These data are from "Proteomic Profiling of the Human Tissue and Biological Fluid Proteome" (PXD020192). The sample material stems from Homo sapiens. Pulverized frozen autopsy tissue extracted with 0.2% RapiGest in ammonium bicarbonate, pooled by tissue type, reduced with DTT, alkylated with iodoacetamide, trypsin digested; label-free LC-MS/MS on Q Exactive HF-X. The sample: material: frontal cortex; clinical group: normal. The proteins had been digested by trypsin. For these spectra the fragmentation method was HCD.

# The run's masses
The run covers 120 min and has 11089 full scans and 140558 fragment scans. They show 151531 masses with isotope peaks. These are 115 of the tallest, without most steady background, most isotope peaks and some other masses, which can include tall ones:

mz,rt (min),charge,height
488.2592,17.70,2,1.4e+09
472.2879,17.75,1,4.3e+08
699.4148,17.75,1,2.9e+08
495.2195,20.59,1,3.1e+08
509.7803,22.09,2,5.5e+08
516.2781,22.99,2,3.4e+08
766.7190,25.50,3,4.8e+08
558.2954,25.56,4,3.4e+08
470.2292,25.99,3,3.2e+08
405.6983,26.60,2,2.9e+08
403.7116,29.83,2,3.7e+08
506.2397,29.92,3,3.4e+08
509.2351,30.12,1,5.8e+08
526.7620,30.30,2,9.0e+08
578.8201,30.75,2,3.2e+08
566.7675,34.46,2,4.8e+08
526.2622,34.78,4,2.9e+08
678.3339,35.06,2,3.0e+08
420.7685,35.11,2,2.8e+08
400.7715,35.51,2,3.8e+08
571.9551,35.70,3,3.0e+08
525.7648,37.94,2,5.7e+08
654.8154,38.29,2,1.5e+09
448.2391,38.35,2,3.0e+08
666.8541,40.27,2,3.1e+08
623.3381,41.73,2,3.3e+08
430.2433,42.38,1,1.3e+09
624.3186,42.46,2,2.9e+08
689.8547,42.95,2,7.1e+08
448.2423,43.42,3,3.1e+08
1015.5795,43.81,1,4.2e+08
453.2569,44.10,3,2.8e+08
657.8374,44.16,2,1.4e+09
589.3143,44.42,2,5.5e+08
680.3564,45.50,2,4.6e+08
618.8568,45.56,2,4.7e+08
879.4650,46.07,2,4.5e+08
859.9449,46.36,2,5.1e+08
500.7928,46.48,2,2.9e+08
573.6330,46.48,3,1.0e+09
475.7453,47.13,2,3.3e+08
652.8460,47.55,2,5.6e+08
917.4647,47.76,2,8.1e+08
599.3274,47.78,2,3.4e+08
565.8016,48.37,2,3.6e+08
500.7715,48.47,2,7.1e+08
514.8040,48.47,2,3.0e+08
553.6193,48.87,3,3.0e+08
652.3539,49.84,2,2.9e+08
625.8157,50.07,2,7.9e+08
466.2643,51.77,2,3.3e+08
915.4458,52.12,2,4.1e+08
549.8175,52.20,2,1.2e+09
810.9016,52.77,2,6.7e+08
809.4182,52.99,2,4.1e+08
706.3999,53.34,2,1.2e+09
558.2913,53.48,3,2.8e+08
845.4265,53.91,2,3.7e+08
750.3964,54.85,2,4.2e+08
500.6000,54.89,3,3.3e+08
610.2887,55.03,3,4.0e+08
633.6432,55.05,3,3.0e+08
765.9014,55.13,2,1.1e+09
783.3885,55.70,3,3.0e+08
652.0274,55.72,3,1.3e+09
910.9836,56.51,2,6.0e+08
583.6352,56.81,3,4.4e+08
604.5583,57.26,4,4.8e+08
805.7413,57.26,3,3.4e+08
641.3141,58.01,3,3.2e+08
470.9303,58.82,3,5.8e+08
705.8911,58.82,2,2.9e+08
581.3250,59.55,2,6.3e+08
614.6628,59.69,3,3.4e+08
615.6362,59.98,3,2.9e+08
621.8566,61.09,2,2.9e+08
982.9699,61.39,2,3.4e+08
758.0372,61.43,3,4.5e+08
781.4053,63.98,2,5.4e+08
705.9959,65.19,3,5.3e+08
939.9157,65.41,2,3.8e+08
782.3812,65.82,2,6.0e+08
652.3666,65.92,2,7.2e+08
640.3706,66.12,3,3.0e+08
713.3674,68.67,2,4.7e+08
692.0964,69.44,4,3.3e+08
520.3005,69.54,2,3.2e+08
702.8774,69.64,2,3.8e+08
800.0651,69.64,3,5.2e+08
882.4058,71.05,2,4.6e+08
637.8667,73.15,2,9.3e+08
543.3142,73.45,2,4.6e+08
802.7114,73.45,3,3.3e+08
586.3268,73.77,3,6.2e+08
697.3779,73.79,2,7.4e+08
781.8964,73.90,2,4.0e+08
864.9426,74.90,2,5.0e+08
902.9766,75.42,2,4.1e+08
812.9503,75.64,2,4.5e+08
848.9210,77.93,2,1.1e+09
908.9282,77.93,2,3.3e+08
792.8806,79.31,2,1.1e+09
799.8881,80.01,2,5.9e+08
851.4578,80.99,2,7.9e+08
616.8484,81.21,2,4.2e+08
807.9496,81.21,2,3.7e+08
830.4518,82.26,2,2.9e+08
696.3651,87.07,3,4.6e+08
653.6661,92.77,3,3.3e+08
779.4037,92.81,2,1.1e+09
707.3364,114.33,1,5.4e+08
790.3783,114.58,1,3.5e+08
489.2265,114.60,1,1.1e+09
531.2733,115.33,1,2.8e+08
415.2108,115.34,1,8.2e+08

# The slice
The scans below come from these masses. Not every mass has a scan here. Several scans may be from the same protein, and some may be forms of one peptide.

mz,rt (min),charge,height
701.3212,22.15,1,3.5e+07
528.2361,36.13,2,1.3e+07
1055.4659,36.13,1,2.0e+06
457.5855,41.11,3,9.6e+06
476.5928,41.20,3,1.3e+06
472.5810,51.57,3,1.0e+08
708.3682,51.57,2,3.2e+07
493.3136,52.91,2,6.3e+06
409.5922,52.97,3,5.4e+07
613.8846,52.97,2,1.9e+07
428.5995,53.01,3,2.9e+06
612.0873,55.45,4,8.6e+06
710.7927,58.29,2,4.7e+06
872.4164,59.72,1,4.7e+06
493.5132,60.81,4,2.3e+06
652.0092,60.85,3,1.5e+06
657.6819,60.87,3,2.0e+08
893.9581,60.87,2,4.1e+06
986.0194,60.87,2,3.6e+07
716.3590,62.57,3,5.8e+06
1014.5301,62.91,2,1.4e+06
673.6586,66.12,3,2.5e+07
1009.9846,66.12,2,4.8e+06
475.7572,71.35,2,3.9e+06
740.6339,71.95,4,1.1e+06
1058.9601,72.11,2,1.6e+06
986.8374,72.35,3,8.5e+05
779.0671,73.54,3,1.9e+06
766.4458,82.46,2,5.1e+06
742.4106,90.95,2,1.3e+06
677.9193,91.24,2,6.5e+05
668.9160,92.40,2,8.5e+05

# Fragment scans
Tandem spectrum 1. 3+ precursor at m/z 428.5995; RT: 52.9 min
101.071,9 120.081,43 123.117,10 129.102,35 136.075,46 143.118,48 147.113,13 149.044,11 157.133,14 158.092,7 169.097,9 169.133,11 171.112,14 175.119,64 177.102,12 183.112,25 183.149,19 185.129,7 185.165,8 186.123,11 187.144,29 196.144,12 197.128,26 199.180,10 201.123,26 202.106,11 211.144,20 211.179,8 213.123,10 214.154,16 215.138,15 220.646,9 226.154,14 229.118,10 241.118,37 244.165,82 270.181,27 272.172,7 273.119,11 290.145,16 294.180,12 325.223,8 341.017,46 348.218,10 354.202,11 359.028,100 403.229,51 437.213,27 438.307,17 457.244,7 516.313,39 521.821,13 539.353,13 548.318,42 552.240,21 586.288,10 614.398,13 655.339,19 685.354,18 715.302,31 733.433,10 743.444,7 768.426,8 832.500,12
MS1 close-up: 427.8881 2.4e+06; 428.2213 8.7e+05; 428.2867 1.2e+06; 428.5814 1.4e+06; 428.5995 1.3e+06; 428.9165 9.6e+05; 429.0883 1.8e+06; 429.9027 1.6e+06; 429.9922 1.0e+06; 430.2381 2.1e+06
Annotated peaks: 175.12 y1 | 548.32 y4 | 733.43 y5 | 832.50 y6 | 521.82 y8^2 | 348.22 y8^3 | 158.09 y1-NH3 | 101.07 a1 | 214.15 a2 | 136.08 immonium Y
Likeliest peptide: QLPLVK(+57.02)PYLR, 75%
Source protein: Clathrin heavy chain 1 (CLTC, Q00610) (or a close relative), if the peptide is right

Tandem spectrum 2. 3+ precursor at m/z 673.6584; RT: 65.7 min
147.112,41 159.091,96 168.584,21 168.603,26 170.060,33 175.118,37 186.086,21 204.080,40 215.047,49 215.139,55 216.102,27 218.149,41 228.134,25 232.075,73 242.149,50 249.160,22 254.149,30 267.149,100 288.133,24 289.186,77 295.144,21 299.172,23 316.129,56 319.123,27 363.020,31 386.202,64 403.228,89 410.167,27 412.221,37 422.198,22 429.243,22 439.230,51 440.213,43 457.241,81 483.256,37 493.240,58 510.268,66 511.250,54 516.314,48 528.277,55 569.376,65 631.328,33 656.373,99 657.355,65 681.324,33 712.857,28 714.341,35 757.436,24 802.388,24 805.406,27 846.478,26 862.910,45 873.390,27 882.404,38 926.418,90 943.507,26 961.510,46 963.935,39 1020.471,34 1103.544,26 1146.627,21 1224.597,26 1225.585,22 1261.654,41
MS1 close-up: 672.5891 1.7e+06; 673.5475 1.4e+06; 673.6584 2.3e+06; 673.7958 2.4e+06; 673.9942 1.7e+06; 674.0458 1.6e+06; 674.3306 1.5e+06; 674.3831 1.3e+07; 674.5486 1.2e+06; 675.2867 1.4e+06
Annotated peaks: 175.12 y1 | 569.38 y5 | 846.48 y7 | 961.51 y8 | 1146.63 y10 | 1261.65 y11 | 631.33 y11^2 | 712.86 y12^2 | 805.41 y14^2 | 862.91 y15^2 | 295.14 b2 | 410.17 b3 | 943.51 y8-H2O | 267.15 a2
Likeliest peptide: FFDANYDGKDYNPLLAR, 99%
Source protein: Microtubule-associated protein RP/EB family member 3 (MAPRE3, Q9UPY8)

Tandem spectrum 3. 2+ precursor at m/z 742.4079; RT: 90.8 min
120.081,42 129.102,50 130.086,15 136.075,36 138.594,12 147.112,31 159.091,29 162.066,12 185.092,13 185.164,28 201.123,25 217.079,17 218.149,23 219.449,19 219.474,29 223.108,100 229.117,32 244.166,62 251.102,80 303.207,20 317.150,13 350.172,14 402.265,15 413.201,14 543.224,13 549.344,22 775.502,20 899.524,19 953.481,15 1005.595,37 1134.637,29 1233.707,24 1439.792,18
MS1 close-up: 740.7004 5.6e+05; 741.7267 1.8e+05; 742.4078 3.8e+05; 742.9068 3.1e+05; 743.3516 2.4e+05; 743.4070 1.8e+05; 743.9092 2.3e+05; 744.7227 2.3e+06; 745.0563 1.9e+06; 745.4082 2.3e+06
Annotated peaks: 147.11 y1 | 218.15 y2 | 402.27 y4 | 549.34 y5 | 775.50 y7 | 1005.60 y9 | 1134.64 y10 | 1233.71 y11 | 251.10 b2 | 350.17 b3 | 129.10 y1-H2O | 130.09 y1-NH3 | 201.12 y2-NH3 | 223.11 a2 | 229.12 internal-VE | 120.08 immonium F | 136.08 immonium Y
Likeliest peptide: SYVETELIFALAK, 99%
Source protein: Clathrin heavy chain 1 (CLTC, Q00610)

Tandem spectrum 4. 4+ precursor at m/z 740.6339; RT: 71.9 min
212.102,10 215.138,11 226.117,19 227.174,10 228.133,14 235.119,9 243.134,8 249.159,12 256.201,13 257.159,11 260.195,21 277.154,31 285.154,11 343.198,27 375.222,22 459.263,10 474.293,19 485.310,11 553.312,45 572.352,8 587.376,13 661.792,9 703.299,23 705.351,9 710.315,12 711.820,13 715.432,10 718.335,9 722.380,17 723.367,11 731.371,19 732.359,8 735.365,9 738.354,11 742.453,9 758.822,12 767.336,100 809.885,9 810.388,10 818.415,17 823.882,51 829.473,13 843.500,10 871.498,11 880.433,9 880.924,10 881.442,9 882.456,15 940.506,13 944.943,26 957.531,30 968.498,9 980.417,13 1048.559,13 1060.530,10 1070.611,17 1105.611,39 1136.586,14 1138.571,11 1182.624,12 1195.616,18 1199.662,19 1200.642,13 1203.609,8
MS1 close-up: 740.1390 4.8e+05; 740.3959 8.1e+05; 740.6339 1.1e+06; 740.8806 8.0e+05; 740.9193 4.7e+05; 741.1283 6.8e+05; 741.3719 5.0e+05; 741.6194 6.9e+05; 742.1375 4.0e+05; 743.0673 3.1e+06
Annotated peaks: 260.20 y2 | 375.22 y3 | 474.29 y4 | 587.38 y5 | 715.43 y6 | 843.50 y7 | 957.53 y8 | 1070.61 y9 | 1199.66 y10 | 212.10 b2 | 738.35 b7 | 703.30 b14^2 | 767.34 b15^2 | 823.88 b16^2 | 880.43 b17^2 | 944.94 b18^2 | 940.51 y8-NH3 | 1182.62 y10-NH3 | 758.82 b15-NH3^2 | 215.14 internal-LE-CO | 227.17 internal-IL | 228.13 internal-LN | 243.13 internal-LE
Likeliest peptide: NPPSARN(+0.98)GGHETDAQILELNQQLVDLK isolated at M+1, 85%
Source protein: Microtubule-associated protein RP/EB family member 3 (MAPRE3, Q9UPY8)

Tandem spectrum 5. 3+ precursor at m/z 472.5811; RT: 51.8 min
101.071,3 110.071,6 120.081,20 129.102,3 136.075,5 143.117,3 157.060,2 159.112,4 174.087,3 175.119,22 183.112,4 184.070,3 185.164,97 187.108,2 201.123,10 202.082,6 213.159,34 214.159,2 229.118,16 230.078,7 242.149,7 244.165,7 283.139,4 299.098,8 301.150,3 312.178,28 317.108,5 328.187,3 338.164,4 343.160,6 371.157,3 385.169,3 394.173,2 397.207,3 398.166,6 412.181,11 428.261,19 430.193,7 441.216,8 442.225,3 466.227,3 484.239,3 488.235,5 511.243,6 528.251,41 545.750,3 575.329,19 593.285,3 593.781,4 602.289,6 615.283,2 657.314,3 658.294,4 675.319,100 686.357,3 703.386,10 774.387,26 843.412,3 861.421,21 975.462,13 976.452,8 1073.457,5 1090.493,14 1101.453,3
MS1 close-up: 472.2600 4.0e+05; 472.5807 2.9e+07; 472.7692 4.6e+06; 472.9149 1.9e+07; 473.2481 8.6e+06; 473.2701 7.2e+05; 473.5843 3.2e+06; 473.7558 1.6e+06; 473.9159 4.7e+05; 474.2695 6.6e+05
Annotated peaks: 175.12 y1 | 312.18 y2 | 441.22 y3 | 528.25 y4 | 675.32 y5 | 338.16 y5^2 | 774.39 y6 | 861.42 y7 | 975.46 y8 | 488.24 y8^2 | 1090.49 y9 | 545.75 y9^2 | 602.29 y10^2 | 213.16 b2 | 657.31 y5-H2O | 658.29 y5-NH3 | 843.41 y7-H2O | 1073.46 y9-NH3 | 593.29 y10-H2O^2 | 593.78 y10-NH3^2 | 185.16 a2 | 159.11 internal-SV-CO | 174.09 internal-NS-CO | 184.07 internal-NS-H2O | 187.11 internal-SV | 201.12 internal-LD-CO | 202.08 internal-NS | 229.12 internal-LD | 230.08 internal-DN | 283.14 internal-NSV-H2O | 299.10 internal-DNS-H2O | 301.15 internal-NSV | 317.11 internal-DNS | 328.19 internal-VLD | 343.16 internal-LDN | 430.19 internal-LDNS | 110.07 immonium H | 120.08 immonium F
Likeliest peptide: IVLDNSVFSEHR, 99%
Source protein: Clathrin heavy chain 1 (CLTC, Q00610) (or a close relative)

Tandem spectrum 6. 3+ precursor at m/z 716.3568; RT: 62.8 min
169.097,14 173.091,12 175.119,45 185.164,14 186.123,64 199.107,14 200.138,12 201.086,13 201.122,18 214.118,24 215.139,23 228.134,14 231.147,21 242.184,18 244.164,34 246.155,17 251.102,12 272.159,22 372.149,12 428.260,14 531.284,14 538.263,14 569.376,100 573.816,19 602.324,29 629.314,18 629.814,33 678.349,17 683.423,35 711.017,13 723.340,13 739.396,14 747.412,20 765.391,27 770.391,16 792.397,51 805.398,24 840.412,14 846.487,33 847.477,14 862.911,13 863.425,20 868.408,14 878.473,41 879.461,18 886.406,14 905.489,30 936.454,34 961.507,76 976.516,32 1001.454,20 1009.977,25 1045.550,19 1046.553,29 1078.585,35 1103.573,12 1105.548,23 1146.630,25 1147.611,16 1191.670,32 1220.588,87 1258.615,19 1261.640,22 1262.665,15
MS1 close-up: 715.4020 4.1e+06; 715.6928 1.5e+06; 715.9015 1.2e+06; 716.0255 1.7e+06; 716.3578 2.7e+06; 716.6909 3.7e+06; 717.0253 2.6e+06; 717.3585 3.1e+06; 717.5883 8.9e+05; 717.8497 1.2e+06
Relative to scan 2, the neutral mass is about 128.10 Da heavier. The peaks in common include scan 2's y1, y5, y7, y8, y10, y11, y14^2 and y15^2. Moved by the same mass: scan 2's b3 to 538.26 (b4 here).
Annotated peaks: 175.12 y1 | 246.16 y2 | 569.38 y5 | 683.42 y6 | 846.49 y7 | 961.51 y8 | 1146.63 y10 | 573.82 y10^2 | 1261.64 y11 | 805.40 y14^2 | 862.91 y15^2 | 936.45 y16^2 | 1009.98 y17^2 | 538.26 b4 | 723.34 b6 | 886.41 b7 | 868.41 b7-H2O
Likeliest peptide: KFFDANYDGKDYNPLLAR, 99%
Source protein: Microtubule-associated protein RP/EB family member 3 (MAPRE3, Q9UPY8)

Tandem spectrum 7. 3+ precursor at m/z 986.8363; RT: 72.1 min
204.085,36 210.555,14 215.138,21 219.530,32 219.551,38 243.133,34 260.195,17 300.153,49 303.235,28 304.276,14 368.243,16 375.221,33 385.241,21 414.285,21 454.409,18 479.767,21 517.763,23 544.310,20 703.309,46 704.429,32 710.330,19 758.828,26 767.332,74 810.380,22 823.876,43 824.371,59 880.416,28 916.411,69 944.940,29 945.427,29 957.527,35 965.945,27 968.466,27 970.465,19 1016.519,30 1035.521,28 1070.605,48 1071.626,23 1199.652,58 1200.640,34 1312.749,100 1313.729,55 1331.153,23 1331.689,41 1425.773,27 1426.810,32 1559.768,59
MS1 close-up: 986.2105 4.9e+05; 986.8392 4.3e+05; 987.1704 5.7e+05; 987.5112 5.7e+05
Annotated peaks: 260.20 y2 | 375.22 y3 | 957.53 y8 | 1070.61 y9 | 1199.65 y10 | 1312.75 y11 | 703.31 b14^2 | 767.33 b15^2 | 823.88 b16^2 | 880.42 b17^2 | 944.94 b18^2 | 758.83 b15-NH3^2 | 824.37 b16^2 M+1
Likeliest peptide: NPPSARN(+0.98)GGHETDAQILELNQQLVDLK, 70% / N(+0.98)PPSARNGGHETDAQILELNQQLVDLK, 15%
Localization is not certain.
Source protein: Microtubule-associated protein RP/EB family member 3 (MAPRE3, Q9UPY8)

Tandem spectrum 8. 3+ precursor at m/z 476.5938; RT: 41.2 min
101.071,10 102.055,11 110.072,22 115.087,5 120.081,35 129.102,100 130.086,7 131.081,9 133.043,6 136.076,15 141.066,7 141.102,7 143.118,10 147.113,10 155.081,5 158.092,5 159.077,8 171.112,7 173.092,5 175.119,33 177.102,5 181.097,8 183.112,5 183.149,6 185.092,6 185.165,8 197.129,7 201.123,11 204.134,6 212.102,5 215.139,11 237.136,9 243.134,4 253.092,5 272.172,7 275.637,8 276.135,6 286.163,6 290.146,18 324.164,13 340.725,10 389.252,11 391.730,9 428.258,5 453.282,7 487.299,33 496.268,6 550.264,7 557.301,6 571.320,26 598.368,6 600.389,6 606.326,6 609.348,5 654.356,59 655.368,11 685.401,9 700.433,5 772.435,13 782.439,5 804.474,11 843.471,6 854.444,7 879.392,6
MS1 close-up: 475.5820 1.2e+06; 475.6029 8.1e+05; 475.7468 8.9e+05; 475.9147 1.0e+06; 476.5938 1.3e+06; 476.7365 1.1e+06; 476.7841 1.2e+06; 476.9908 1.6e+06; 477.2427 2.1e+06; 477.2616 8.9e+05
Annotated peaks: 175.12 y1 | 290.15 y2 | 181.10 y3^2 | 571.32 y5 | 286.16 y5^2 | 557.30 y9^2 | 158.09 y1-NH3
Likeliest peptide: KE(+57.02)WDLKPIADR, 20% / KEWDLK(+57.02)PIADR, 10%
Localization is not certain.
Source protein: Delta-1-pyrroline-5-carboxylate dehydrogenase, mitochondrial (ALDH4A1, P30038), if the peptide is right

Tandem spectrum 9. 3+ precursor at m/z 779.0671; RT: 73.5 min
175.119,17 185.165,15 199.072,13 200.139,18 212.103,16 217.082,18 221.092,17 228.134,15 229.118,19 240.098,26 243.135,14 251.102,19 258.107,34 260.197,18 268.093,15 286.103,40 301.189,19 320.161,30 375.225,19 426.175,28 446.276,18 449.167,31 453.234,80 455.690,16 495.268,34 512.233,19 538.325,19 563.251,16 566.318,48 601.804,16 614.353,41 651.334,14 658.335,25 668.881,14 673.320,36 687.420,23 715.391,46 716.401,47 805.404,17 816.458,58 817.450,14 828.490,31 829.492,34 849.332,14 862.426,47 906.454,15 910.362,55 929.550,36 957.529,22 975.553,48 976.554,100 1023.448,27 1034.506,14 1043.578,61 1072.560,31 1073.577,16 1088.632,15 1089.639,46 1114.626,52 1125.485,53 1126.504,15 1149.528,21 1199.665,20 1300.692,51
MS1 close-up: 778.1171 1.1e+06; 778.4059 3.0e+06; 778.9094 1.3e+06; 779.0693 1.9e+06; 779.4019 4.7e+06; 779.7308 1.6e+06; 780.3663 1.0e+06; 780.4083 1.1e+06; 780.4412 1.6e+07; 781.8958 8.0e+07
Annotated peaks: 260.20 y2 | 375.23 y3 | 957.53 y8 | 1199.67 y10 | 910.36 b9 | 455.69 b9^2 | 1023.45 b10 | 512.23 b10^2 | 1073.58 y19-H2O^2
Likeliest peptide: NGGHETDAQILELNQQLVDLK, 90%
Source protein: Microtubule-associated protein RP/EB family member 3 (MAPRE3, Q9UPY8)
Apparently also in the isolation window: EQWANLEQLSAIR (2+, m/z 779.40): 175.12 y1 | 258.11 b2 | 446.28 y4 | 687.42 y6 | 816.46 y7 | 1114.63 y10

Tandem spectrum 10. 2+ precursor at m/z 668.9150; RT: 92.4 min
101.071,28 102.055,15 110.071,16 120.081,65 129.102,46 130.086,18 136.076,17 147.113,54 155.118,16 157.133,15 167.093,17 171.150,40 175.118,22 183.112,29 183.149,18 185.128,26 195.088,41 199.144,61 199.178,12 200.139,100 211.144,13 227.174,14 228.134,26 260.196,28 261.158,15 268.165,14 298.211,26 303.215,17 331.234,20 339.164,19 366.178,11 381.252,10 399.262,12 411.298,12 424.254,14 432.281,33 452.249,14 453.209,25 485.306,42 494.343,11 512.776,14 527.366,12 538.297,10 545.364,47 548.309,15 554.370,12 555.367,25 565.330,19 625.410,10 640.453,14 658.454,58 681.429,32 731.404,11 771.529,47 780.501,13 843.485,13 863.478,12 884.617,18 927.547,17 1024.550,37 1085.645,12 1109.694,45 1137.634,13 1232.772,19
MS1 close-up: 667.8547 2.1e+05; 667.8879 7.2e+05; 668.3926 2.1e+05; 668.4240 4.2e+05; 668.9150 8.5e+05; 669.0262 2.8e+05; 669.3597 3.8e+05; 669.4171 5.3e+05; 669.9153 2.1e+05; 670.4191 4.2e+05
Annotated peaks: 147.11 y1 | 260.20 y2 | 331.23 y3 | 432.28 y4 | 545.36 y5 | 658.45 y6 | 771.53 y7 | 884.62 y8 | 1109.69 y10 | 228.13 b2 | 339.16 b3 | 453.21 b4 | 129.10 y1-H2O | 130.09 y1-NH3 | 200.14 a2 | 399.26 internal-ILTA | 452.25 internal-LQ(-17.03)NL
Likeliest peptide: NLQ(-17.03)NLLILTAIK, 50% / NLQN(-17.03)LLILTAIK, 25%
Localization is not certain.
Source protein: Clathrin heavy chain 1 (CLTC, Q00610) (or a close relative), if the peptide is right

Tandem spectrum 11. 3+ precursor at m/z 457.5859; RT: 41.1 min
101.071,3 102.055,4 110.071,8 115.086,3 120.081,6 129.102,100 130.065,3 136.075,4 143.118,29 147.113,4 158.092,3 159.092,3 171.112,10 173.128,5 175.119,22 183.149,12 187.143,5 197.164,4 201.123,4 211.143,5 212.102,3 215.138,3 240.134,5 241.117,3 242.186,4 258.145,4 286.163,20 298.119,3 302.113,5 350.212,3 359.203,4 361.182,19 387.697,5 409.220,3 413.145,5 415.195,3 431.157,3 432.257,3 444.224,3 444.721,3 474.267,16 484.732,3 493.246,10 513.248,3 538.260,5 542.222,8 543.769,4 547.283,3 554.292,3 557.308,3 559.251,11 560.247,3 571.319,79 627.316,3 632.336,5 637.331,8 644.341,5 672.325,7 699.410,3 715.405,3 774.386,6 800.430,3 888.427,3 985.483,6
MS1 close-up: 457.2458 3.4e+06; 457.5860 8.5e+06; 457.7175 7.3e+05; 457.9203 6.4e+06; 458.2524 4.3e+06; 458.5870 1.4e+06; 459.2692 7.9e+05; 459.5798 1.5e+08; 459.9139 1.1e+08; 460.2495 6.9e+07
Annotated peaks: 175.12 y1 | 361.18 y3 | 474.27 y4 | 571.32 y5 | 286.16 y5^2 | 699.41 y6 | 350.21 y6^2 | 557.31 y9^2 | 258.15 b2 | 444.22 b3 | 559.25 b4 | 800.43 b6 | 158.09 y1-NH3 | 554.29 y5-NH3 | 240.13 b2-H2O | 241.12 b2-NH3 | 542.22 b4-NH3 | 183.15 internal-PI-CO | 211.14 internal-PI | 242.19 internal-LK | 302.11 internal-WD | 413.15 internal-EWD-H2O | 415.20 internal-WDL | 431.16 internal-EWD | 102.06 immonium E | 159.09 immonium W
Likeliest peptide: KEWDLKPIADR, 99%
Source protein: Delta-1-pyrroline-5-carboxylate dehydrogenase, mitochondrial (ALDH4A1, P30038)

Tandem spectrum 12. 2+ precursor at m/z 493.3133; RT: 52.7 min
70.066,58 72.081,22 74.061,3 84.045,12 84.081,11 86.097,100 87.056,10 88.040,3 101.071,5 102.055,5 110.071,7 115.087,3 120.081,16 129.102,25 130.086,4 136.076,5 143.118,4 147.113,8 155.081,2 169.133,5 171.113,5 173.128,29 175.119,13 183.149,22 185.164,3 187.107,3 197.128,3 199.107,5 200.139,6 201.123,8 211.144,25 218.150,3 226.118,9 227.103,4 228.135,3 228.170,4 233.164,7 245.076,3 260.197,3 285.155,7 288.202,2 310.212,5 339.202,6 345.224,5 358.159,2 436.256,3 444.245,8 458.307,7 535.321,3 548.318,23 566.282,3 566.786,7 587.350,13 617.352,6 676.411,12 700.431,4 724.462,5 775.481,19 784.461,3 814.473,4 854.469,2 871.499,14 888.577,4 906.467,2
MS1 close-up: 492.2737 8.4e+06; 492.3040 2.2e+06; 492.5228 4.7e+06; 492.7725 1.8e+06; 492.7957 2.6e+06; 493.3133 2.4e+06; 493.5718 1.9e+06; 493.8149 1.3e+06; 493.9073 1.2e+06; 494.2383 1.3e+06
Annotated peaks: 175.12 y1 | 288.20 y2 | 548.32 y4 | 676.41 y5 | 775.48 y6 | 211.14 b2 | 310.21 b3 | 183.15 a2 | 228.17 internal-VK | 70.07 immonium P | 72.08 immonium V | 84.08 immonium K-NH3 | 86.10 immonium L/I | 136.08 immonium Y
Likeliest peptide: PLVKPYLR, 99%
Source protein: Clathrin heavy chain 1 (CLTC, Q00610) (or a close relative)

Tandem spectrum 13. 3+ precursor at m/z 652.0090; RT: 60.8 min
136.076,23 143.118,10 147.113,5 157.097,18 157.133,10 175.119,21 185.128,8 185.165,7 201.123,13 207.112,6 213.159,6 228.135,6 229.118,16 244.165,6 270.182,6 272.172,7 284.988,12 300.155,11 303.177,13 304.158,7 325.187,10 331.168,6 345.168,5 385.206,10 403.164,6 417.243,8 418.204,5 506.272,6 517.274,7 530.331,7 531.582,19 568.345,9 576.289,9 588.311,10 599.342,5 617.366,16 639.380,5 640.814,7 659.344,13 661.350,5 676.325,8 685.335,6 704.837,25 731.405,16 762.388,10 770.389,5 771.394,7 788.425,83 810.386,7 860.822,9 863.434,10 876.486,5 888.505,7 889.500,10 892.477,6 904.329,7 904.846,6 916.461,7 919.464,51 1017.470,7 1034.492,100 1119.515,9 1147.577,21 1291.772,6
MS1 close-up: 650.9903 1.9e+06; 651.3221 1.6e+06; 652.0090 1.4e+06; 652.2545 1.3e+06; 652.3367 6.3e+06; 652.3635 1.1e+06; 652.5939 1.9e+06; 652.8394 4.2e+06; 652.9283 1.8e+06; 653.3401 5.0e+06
Annotated peaks: 175.12 y1 | 303.18 y3 | 418.20 y4 | 517.27 y5 | 588.31 y6 | 659.34 y7 | 770.39 y8 | 1119.52 y11 | 685.34 y13^2 | 185.13 b2 | 676.33 y13-H2O^2 | 157.13 a2 | 244.17 a3 | 136.08 immonium Y
Likeliest peptide: LASTLVHLGEYQ(-17.03)AAVDGAR, 70%
Source protein: Clathrin heavy chain 1 (CLTC, Q00610), if the peptide is right

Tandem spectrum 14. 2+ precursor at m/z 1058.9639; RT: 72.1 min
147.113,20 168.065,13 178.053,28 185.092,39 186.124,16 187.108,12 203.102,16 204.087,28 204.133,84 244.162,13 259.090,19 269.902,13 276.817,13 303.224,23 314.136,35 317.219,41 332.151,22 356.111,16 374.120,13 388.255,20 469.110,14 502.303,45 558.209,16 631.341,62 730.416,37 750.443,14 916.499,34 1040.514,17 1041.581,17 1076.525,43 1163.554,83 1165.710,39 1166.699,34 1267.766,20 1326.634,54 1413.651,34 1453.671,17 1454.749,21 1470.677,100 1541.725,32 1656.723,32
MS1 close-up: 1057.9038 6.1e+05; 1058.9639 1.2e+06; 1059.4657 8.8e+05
Annotated peaks: 147.11 y1 | 204.13 y2 | 317.22 y3 | 388.26 y4 | 502.30 y5 | 631.34 y6 | 730.42 y7 | 916.50 y8 | 1076.53 y9 | 1163.55 y10 | 1326.63 y11 | 1413.65 y12 | 1470.68 y13 | 1541.73 y14 | 1656.72 y15 | 203.10 b2 | 332.15 b3 | 186.12 y2-H2O | 187.11 y2-NH3 | 1453.67 y13-NH3 | 185.09 b2-H2O | 314.14 b3-H2O | 558.21 b5-H2O | 356.11 internal-EED-H2O | 374.12 internal-EED
Likeliest peptide: TTEEDAGSYSC(+57.02)WVENAIGK, 99%
Source protein: Neural cell adhesion molecule L1-like protein (CHL1, O00533)

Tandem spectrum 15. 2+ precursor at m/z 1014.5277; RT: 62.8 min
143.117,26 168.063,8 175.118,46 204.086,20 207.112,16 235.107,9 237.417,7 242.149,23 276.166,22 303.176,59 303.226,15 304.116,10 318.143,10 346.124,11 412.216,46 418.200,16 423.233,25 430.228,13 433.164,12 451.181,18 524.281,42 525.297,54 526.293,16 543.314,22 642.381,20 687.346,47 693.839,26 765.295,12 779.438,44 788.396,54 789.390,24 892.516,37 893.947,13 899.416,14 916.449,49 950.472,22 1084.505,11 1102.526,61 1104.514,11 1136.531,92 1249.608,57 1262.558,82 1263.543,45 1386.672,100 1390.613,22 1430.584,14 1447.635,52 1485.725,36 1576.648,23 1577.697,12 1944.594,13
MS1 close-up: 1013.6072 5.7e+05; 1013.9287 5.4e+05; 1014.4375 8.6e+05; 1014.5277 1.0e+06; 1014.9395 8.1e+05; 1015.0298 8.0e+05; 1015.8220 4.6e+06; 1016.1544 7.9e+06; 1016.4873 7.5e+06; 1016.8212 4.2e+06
Annotated peaks: 175.12 y1 | 303.18 y3 | 418.20 y4 | 950.47 y9 | 1136.53 y11 | 1249.61 y12 | 1386.67 y13 | 693.84 y13^2 | 1485.73 y14 | 893.95 y17^2 | 242.15 b2 | 430.23 b4 | 543.31 b5 | 642.38 b6 | 779.44 b7 | 892.52 b8 | 412.22 b4-H2O | 525.30 b5-H2O | 143.12 a1
Likeliest peptide: (+57.02)-LASTLVHLGEYQAAVDGAR, 70%
Source protein: Clathrin heavy chain 1 (CLTC, Q00610), if the peptide is right

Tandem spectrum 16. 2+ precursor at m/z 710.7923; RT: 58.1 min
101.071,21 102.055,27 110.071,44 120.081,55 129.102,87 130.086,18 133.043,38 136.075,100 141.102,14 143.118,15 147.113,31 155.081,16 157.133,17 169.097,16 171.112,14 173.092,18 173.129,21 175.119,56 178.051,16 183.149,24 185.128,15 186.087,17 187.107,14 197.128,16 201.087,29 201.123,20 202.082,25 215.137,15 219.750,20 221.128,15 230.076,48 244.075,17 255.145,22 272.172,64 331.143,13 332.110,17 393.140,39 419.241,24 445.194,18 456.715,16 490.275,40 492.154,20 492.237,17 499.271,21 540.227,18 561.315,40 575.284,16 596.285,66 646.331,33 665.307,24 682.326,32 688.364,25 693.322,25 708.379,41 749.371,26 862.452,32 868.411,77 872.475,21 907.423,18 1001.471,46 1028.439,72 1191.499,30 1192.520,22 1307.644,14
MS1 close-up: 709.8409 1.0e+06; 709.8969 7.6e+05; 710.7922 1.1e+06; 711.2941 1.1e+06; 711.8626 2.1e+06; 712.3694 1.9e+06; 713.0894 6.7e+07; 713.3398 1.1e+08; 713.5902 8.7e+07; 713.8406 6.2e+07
Annotated peaks: 175.12 y1 | 272.17 y2 | 419.24 y3 | 490.28 y4 | 561.32 y5 | 708.38 y6 | 868.41 y7 | 1028.44 y8 | 1191.50 y9 | 230.08 b2 | 393.14 b3 | 255.15 y2-NH3 | 202.08 a2 | 120.08 immonium F | 133.04 immonium C(cam) | 136.08 immonium Y
Likeliest peptide: NDYC(+57.02)C(+57.02)FAAFPR, 99%
Source protein: Neural cell adhesion molecule L1-like protein (CHL1, O00533)

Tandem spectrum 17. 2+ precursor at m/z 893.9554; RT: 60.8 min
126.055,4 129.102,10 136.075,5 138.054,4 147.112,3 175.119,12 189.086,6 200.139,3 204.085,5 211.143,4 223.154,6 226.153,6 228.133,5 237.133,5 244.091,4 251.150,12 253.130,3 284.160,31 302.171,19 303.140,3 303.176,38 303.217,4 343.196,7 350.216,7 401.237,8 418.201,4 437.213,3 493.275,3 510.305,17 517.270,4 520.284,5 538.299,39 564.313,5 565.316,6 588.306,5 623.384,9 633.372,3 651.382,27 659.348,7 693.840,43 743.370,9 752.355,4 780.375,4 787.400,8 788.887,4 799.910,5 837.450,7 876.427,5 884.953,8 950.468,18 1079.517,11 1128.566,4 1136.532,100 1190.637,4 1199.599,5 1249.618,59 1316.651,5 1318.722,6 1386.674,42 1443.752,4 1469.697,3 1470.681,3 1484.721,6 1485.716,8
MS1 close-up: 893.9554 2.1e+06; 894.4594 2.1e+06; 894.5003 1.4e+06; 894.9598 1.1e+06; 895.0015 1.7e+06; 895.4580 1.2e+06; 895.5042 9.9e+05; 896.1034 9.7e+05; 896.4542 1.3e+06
Annotated peaks: 175.12 y1 | 303.18 y3 | 418.20 y4 | 517.27 y5 | 588.31 y6 | 659.35 y7 | 787.40 y8 | 950.47 y9 | 1079.52 y10 | 1136.53 y11 | 1249.62 y12 | 1386.67 y13 | 693.84 y13^2 | 1485.72 y14 | 743.37 y14^2 | 799.91 y15^2 | 189.09 b2 | 302.17 b3 | 401.24 b4 | 538.30 b5 | 651.38 b6 | 837.45 b8 | 1128.57 b10 | 1199.60 b11 | 1484.72 b14 | 284.16 b3-H2O | 520.28 b5-H2O | 633.37 b6-H2O | 510.31 a5 | 623.38 a6 | 884.95 precursor-H2O^2 | 223.15 internal-HL-CO | 237.13 internal-VH | 244.09 internal-DGA | 251.15 internal-HL | 350.22 internal-LVH | 437.21 internal-HLGE | 136.08 immonium Y
Likeliest peptide: STLVHLGEYQAAVDGAR, 99%
Source protein: Clathrin heavy chain 1 (CLTC, Q00610)

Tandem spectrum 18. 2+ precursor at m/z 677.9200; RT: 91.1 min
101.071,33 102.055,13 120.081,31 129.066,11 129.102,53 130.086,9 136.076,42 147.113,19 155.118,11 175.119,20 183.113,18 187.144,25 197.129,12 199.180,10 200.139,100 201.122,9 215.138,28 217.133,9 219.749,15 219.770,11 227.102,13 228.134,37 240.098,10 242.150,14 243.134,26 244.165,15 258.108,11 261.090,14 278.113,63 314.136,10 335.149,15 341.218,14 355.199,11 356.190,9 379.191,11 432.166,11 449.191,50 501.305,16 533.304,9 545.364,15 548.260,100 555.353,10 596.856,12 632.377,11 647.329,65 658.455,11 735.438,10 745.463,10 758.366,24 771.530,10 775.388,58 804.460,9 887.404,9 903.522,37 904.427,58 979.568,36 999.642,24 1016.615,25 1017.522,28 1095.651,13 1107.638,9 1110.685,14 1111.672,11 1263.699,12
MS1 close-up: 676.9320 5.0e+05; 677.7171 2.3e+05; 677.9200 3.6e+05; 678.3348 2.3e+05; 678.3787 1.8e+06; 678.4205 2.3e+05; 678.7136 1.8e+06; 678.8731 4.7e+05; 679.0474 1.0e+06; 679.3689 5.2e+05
Annotated peaks: 147.11 y1 | 545.36 y5 | 658.46 y6 | 771.53 y7 | 999.64 y9 | 228.13 b2 | 356.19 b3 | 129.10 y1-H2O | 130.09 y1-NH3 | 1110.69 y10-NH3 | 555.35 y10-H2O^2 | 200.14 a2 | 101.07 immonium Q
Likeliest peptide: NLQN(+0.98)LLILTAIK, 90%
Source protein: Clathrin heavy chain 1 (CLTC, Q00610) (or a close relative)

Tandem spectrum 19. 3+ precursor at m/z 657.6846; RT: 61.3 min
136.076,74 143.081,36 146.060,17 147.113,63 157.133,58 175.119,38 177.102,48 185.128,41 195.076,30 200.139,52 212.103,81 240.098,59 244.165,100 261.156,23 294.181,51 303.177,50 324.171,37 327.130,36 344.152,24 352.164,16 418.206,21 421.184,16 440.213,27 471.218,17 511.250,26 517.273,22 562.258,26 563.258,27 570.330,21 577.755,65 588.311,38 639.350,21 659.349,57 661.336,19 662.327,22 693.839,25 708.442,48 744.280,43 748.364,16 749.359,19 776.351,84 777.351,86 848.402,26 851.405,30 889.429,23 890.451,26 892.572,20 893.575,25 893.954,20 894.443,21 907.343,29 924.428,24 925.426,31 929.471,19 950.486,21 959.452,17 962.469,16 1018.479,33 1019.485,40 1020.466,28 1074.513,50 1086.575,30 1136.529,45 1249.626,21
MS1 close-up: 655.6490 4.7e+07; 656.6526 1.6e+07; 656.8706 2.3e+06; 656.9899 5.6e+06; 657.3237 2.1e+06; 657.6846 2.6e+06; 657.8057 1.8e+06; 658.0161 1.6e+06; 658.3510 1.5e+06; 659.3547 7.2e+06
Against scan 17, the neutral mass is about 184.14 Da heavier. The two peak together, so the shorter may have broken off the longer in the ion source. The peaks in common include scan 17's y4, y5, y6, y7, y9, y11, y12 and y13^2.
Annotated peaks: 175.12 y1 | 303.18 y3 | 418.21 y4 | 517.27 y5 | 588.31 y6 | 659.35 y7 | 950.49 y9 | 1136.53 y11 | 1249.63 y12 | 693.84 y13^2 | 893.95 y17^2 | 929.47 y18^2 | 185.13 b2 | 890.45 b18-NH3^2 | 157.13 a2 | 244.17 a3 | 136.08 immonium Y
Likeliest peptide: LASTLVHLGEYQAAVDGAR, 99%
Source protein: Clathrin heavy chain 1 (CLTC, Q00610)

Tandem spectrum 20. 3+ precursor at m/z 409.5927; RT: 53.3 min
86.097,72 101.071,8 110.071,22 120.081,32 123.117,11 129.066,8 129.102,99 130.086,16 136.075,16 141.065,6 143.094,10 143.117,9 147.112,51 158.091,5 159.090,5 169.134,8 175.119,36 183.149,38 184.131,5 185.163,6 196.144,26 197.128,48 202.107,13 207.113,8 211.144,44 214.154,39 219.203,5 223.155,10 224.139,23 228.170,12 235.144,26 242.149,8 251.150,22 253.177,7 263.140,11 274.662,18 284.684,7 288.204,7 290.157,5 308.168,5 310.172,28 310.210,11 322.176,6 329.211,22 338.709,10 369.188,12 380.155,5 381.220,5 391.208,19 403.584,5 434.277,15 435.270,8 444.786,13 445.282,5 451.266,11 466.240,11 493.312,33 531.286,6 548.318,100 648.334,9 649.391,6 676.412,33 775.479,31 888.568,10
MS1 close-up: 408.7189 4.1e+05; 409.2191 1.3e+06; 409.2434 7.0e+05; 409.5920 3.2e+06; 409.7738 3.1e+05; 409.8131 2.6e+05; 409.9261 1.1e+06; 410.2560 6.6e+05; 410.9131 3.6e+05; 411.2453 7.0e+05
Against scan 12, this peptide measures about 241.14 Da heavier. Shared peaks include scan 12's y1, y2, y4, y5 and y6.
Annotated peaks: 175.12 y1 | 288.20 y2 | 451.27 y3 | 548.32 y4 | 274.66 y4^2 | 676.41 y5 | 338.71 y5^2 | 775.48 y6 | 888.57 y7 | 444.79 y7^2 | 493.31 y8^2 | 329.21 y8^3 | 242.15 b2 | 158.09 y1-NH3 | 531.29 y4-NH3 | 224.14 b2-H2O | 322.18 b3-NH3 | 434.28 b4-H2O | 101.07 a1 | 214.15 a2 | 403.58 precursor-H2O^3 | 183.15 internal-LP-CO | 211.14 internal-LP | 228.17 internal-VK | 310.21 internal-PLV | 86.10 immonium L/I | 136.08 immonium Y
Likeliest peptide: QLPLVKPYLR, 99%
Source protein: Clathrin heavy chain 1 (CLTC, Q00610) (or a close relative)

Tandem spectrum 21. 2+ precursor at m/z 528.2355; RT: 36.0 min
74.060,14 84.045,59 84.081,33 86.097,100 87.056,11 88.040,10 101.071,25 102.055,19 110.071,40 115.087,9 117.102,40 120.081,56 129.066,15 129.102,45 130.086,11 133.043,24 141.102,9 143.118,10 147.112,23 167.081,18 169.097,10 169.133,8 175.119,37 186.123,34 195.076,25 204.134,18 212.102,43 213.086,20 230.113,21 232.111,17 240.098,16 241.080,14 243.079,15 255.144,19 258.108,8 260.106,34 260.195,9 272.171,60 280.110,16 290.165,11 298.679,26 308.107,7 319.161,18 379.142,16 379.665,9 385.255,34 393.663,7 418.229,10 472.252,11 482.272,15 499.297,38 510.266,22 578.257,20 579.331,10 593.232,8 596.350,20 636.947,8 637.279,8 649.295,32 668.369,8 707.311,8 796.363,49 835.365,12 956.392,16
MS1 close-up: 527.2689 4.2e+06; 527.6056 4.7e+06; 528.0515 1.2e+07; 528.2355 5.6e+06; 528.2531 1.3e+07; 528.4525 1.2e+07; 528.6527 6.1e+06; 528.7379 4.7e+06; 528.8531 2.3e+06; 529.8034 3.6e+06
Annotated peaks: 147.11 y1 | 204.13 y2 | 319.16 y3 | 418.23 y4 | 578.26 y5 | 649.30 y6 | 796.36 y7 | 956.39 y8 | 260.11 b2 | 129.10 y1-H2O | 130.09 y1-NH3 | 186.12 y2-H2O | 232.11 a2 | 379.14 internal-C(+57.02)FA | 84.08 immonium K-NH3 | 88.04 immonium D | 120.08 immonium F | 133.04 immonium C(cam)
Likeliest peptide: VC(+57.02)FAC(+57.02)VDGK, 99%
Source protein: Clathrin heavy chain 1 (CLTC, Q00610)

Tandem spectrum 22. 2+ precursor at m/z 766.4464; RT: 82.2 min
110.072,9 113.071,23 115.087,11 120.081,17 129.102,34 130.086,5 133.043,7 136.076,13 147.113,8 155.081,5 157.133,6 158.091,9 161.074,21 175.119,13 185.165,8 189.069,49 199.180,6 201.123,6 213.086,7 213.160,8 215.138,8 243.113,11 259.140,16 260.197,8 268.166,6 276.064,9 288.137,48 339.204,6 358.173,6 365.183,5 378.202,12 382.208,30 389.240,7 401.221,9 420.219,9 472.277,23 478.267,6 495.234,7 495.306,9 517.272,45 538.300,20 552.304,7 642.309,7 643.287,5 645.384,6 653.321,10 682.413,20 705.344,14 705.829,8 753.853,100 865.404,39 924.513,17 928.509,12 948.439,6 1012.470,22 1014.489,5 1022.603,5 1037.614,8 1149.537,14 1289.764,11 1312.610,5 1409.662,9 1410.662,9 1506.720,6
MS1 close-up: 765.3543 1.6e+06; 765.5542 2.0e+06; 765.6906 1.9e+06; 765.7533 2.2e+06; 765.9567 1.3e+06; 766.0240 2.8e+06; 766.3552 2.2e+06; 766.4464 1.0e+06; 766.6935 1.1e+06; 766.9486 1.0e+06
Annotated peaks: 147.11 y1 | 260.20 y2 | 389.24 y3 | 1289.76 y11 | 645.38 y11^2 | 339.20 b3 | 928.51 b8 | 129.10 y1-H2O | 130.09 y1-NH3 | 120.08 immonium F
Likeliest peptide: QLPLKFSNTLELK isolated at M+1, 55%
Source protein: Unconventional myosin-Ie (MYO1E, Q12965), if the peptide is right

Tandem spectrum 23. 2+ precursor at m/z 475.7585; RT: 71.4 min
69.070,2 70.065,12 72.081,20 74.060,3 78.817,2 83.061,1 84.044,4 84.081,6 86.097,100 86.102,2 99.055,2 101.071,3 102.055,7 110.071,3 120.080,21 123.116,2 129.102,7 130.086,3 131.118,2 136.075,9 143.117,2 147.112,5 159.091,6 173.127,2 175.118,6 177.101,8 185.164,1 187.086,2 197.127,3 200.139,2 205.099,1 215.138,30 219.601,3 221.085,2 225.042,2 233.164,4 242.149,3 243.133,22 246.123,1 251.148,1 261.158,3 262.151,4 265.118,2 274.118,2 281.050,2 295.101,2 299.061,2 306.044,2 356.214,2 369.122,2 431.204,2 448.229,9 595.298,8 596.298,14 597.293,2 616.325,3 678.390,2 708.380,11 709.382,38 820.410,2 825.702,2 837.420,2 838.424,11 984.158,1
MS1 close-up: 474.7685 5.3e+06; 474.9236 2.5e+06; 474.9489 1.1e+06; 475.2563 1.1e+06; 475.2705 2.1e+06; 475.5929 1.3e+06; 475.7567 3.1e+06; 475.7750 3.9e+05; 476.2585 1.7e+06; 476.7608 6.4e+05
Annotated peaks: 175.12 y1 | 262.15 y2 | 448.23 y3 | 595.30 y4 | 708.38 y5 | 837.42 y6 | 243.13 b2 | 356.21 b3 | 431.20 y3-NH3 | 215.14 a2 | 233.16 internal-LF-CO | 246.12 internal-WS-CO | 261.16 internal-LF | 274.12 internal-WS | 84.04 immonium E-H2O | 86.10 immonium L/I | 102.06 immonium E | 120.08 immonium F | 159.09 immonium W
Likeliest peptide: LELFWSR, 99%
Source protein: Clathrin heavy chain 1 (CLTC, Q00610) (or a close relative)

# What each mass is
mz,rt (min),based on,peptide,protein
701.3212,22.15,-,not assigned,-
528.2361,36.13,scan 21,VC(+57.02)FAC(+57.02)VDGK,CLTC
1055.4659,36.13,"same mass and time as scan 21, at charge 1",VC(+57.02)FAC(+57.02)VDGK,CLTC
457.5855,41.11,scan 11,KEWDLKPIADR,ALDH4A1
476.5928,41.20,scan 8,KE(+57.02)WDLKPIADR (only a guess),"ALDH4A1, if the peptide is right"
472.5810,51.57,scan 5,IVLDNSVFSEHR,CLTC (or a close relative)
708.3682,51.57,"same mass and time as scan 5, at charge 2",IVLDNSVFSEHR,CLTC (or a close relative)
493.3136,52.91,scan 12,PLVKPYLR,CLTC (or a close relative)
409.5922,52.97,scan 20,QLPLVKPYLR,CLTC (or a close relative)
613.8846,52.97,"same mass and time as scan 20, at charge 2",QLPLVKPYLR,CLTC (or a close relative)
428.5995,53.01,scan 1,QLPLVK(+57.02)PYLR (uncertain),"CLTC (or a close relative), if the peptide is right"
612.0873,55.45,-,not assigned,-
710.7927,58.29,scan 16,NDYC(+57.02)C(+57.02)FAAFPR,CHL1
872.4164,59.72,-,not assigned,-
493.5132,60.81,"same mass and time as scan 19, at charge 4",LASTLVHLGEYQAAVDGAR,CLTC
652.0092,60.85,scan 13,LASTLVHLGEYQ(-17.03)AAVDGAR (uncertain),"CLTC, if the peptide is right"
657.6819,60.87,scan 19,LASTLVHLGEYQAAVDGAR,CLTC
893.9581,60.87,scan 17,STLVHLGEYQAAVDGAR,CLTC
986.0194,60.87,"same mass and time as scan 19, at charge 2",LASTLVHLGEYQAAVDGAR,CLTC
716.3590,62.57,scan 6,KFFDANYDGKDYNPLLAR,MAPRE3
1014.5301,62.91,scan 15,(+57.02)-LASTLVHLGEYQAAVDGAR (uncertain),"CLTC, if the peptide is right"
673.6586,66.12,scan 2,FFDANYDGKDYNPLLAR,MAPRE3
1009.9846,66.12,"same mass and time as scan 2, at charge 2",FFDANYDGKDYNPLLAR,MAPRE3
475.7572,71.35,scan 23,LELFWSR,CLTC (or a close relative)
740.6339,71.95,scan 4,NPPSARN(+0.98)GGHETDAQILELNQQLVDLK isolated at M+1,MAPRE3
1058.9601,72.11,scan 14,TTEEDAGSYSC(+57.02)WVENAIGK,CHL1
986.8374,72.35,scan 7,NPPSARN(+0.98)GGHETDAQILELNQQLVDLK (site uncertain),MAPRE3
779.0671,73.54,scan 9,NGGHETDAQILELNQQLVDLK,MAPRE3
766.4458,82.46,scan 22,QLPLKFSNTLELK isolated at M+1 (uncertain),"MYO1E, if the peptide is right"
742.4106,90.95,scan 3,SYVETELIFALAK,CLTC
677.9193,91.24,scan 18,NLQN(+0.98)LLILTAIK,CLTC (or a close relative)
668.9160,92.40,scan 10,NLQ(-17.03)NLLILTAIK (only a guess),"CLTC (or a close relative), if the peptide is right"

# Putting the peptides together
- Scans 2, 4, 6, 7 and 9: 4 peptides of Microtubule-associated protein RP/EB family member 3 (MAPRE3, Q9UPY8). These scans cover residues 113-130 and 187-213 of its 281 residues.
- Scans 3, 5, 12, 17, 18, 19, 20, 21 and 23: 9 peptides of Clathrin heavy chain 1 (CLTC, Q00610). These scans cover residues 1011-1034, 1167-1179, 1227-1245, 1256-1264, 1336-1342 and 1444-1453 of its 1675 residues. 5 of the peptides could also come from a close relative. Scans 1, 10, 13 and 15 may belong here too.
- Scans 14 and 16: 2 peptides of Neural cell adhesion molecule L1-like protein (CHL1, O00533). These scans cover residues 200-210 and 484-502 of its 1208 residues.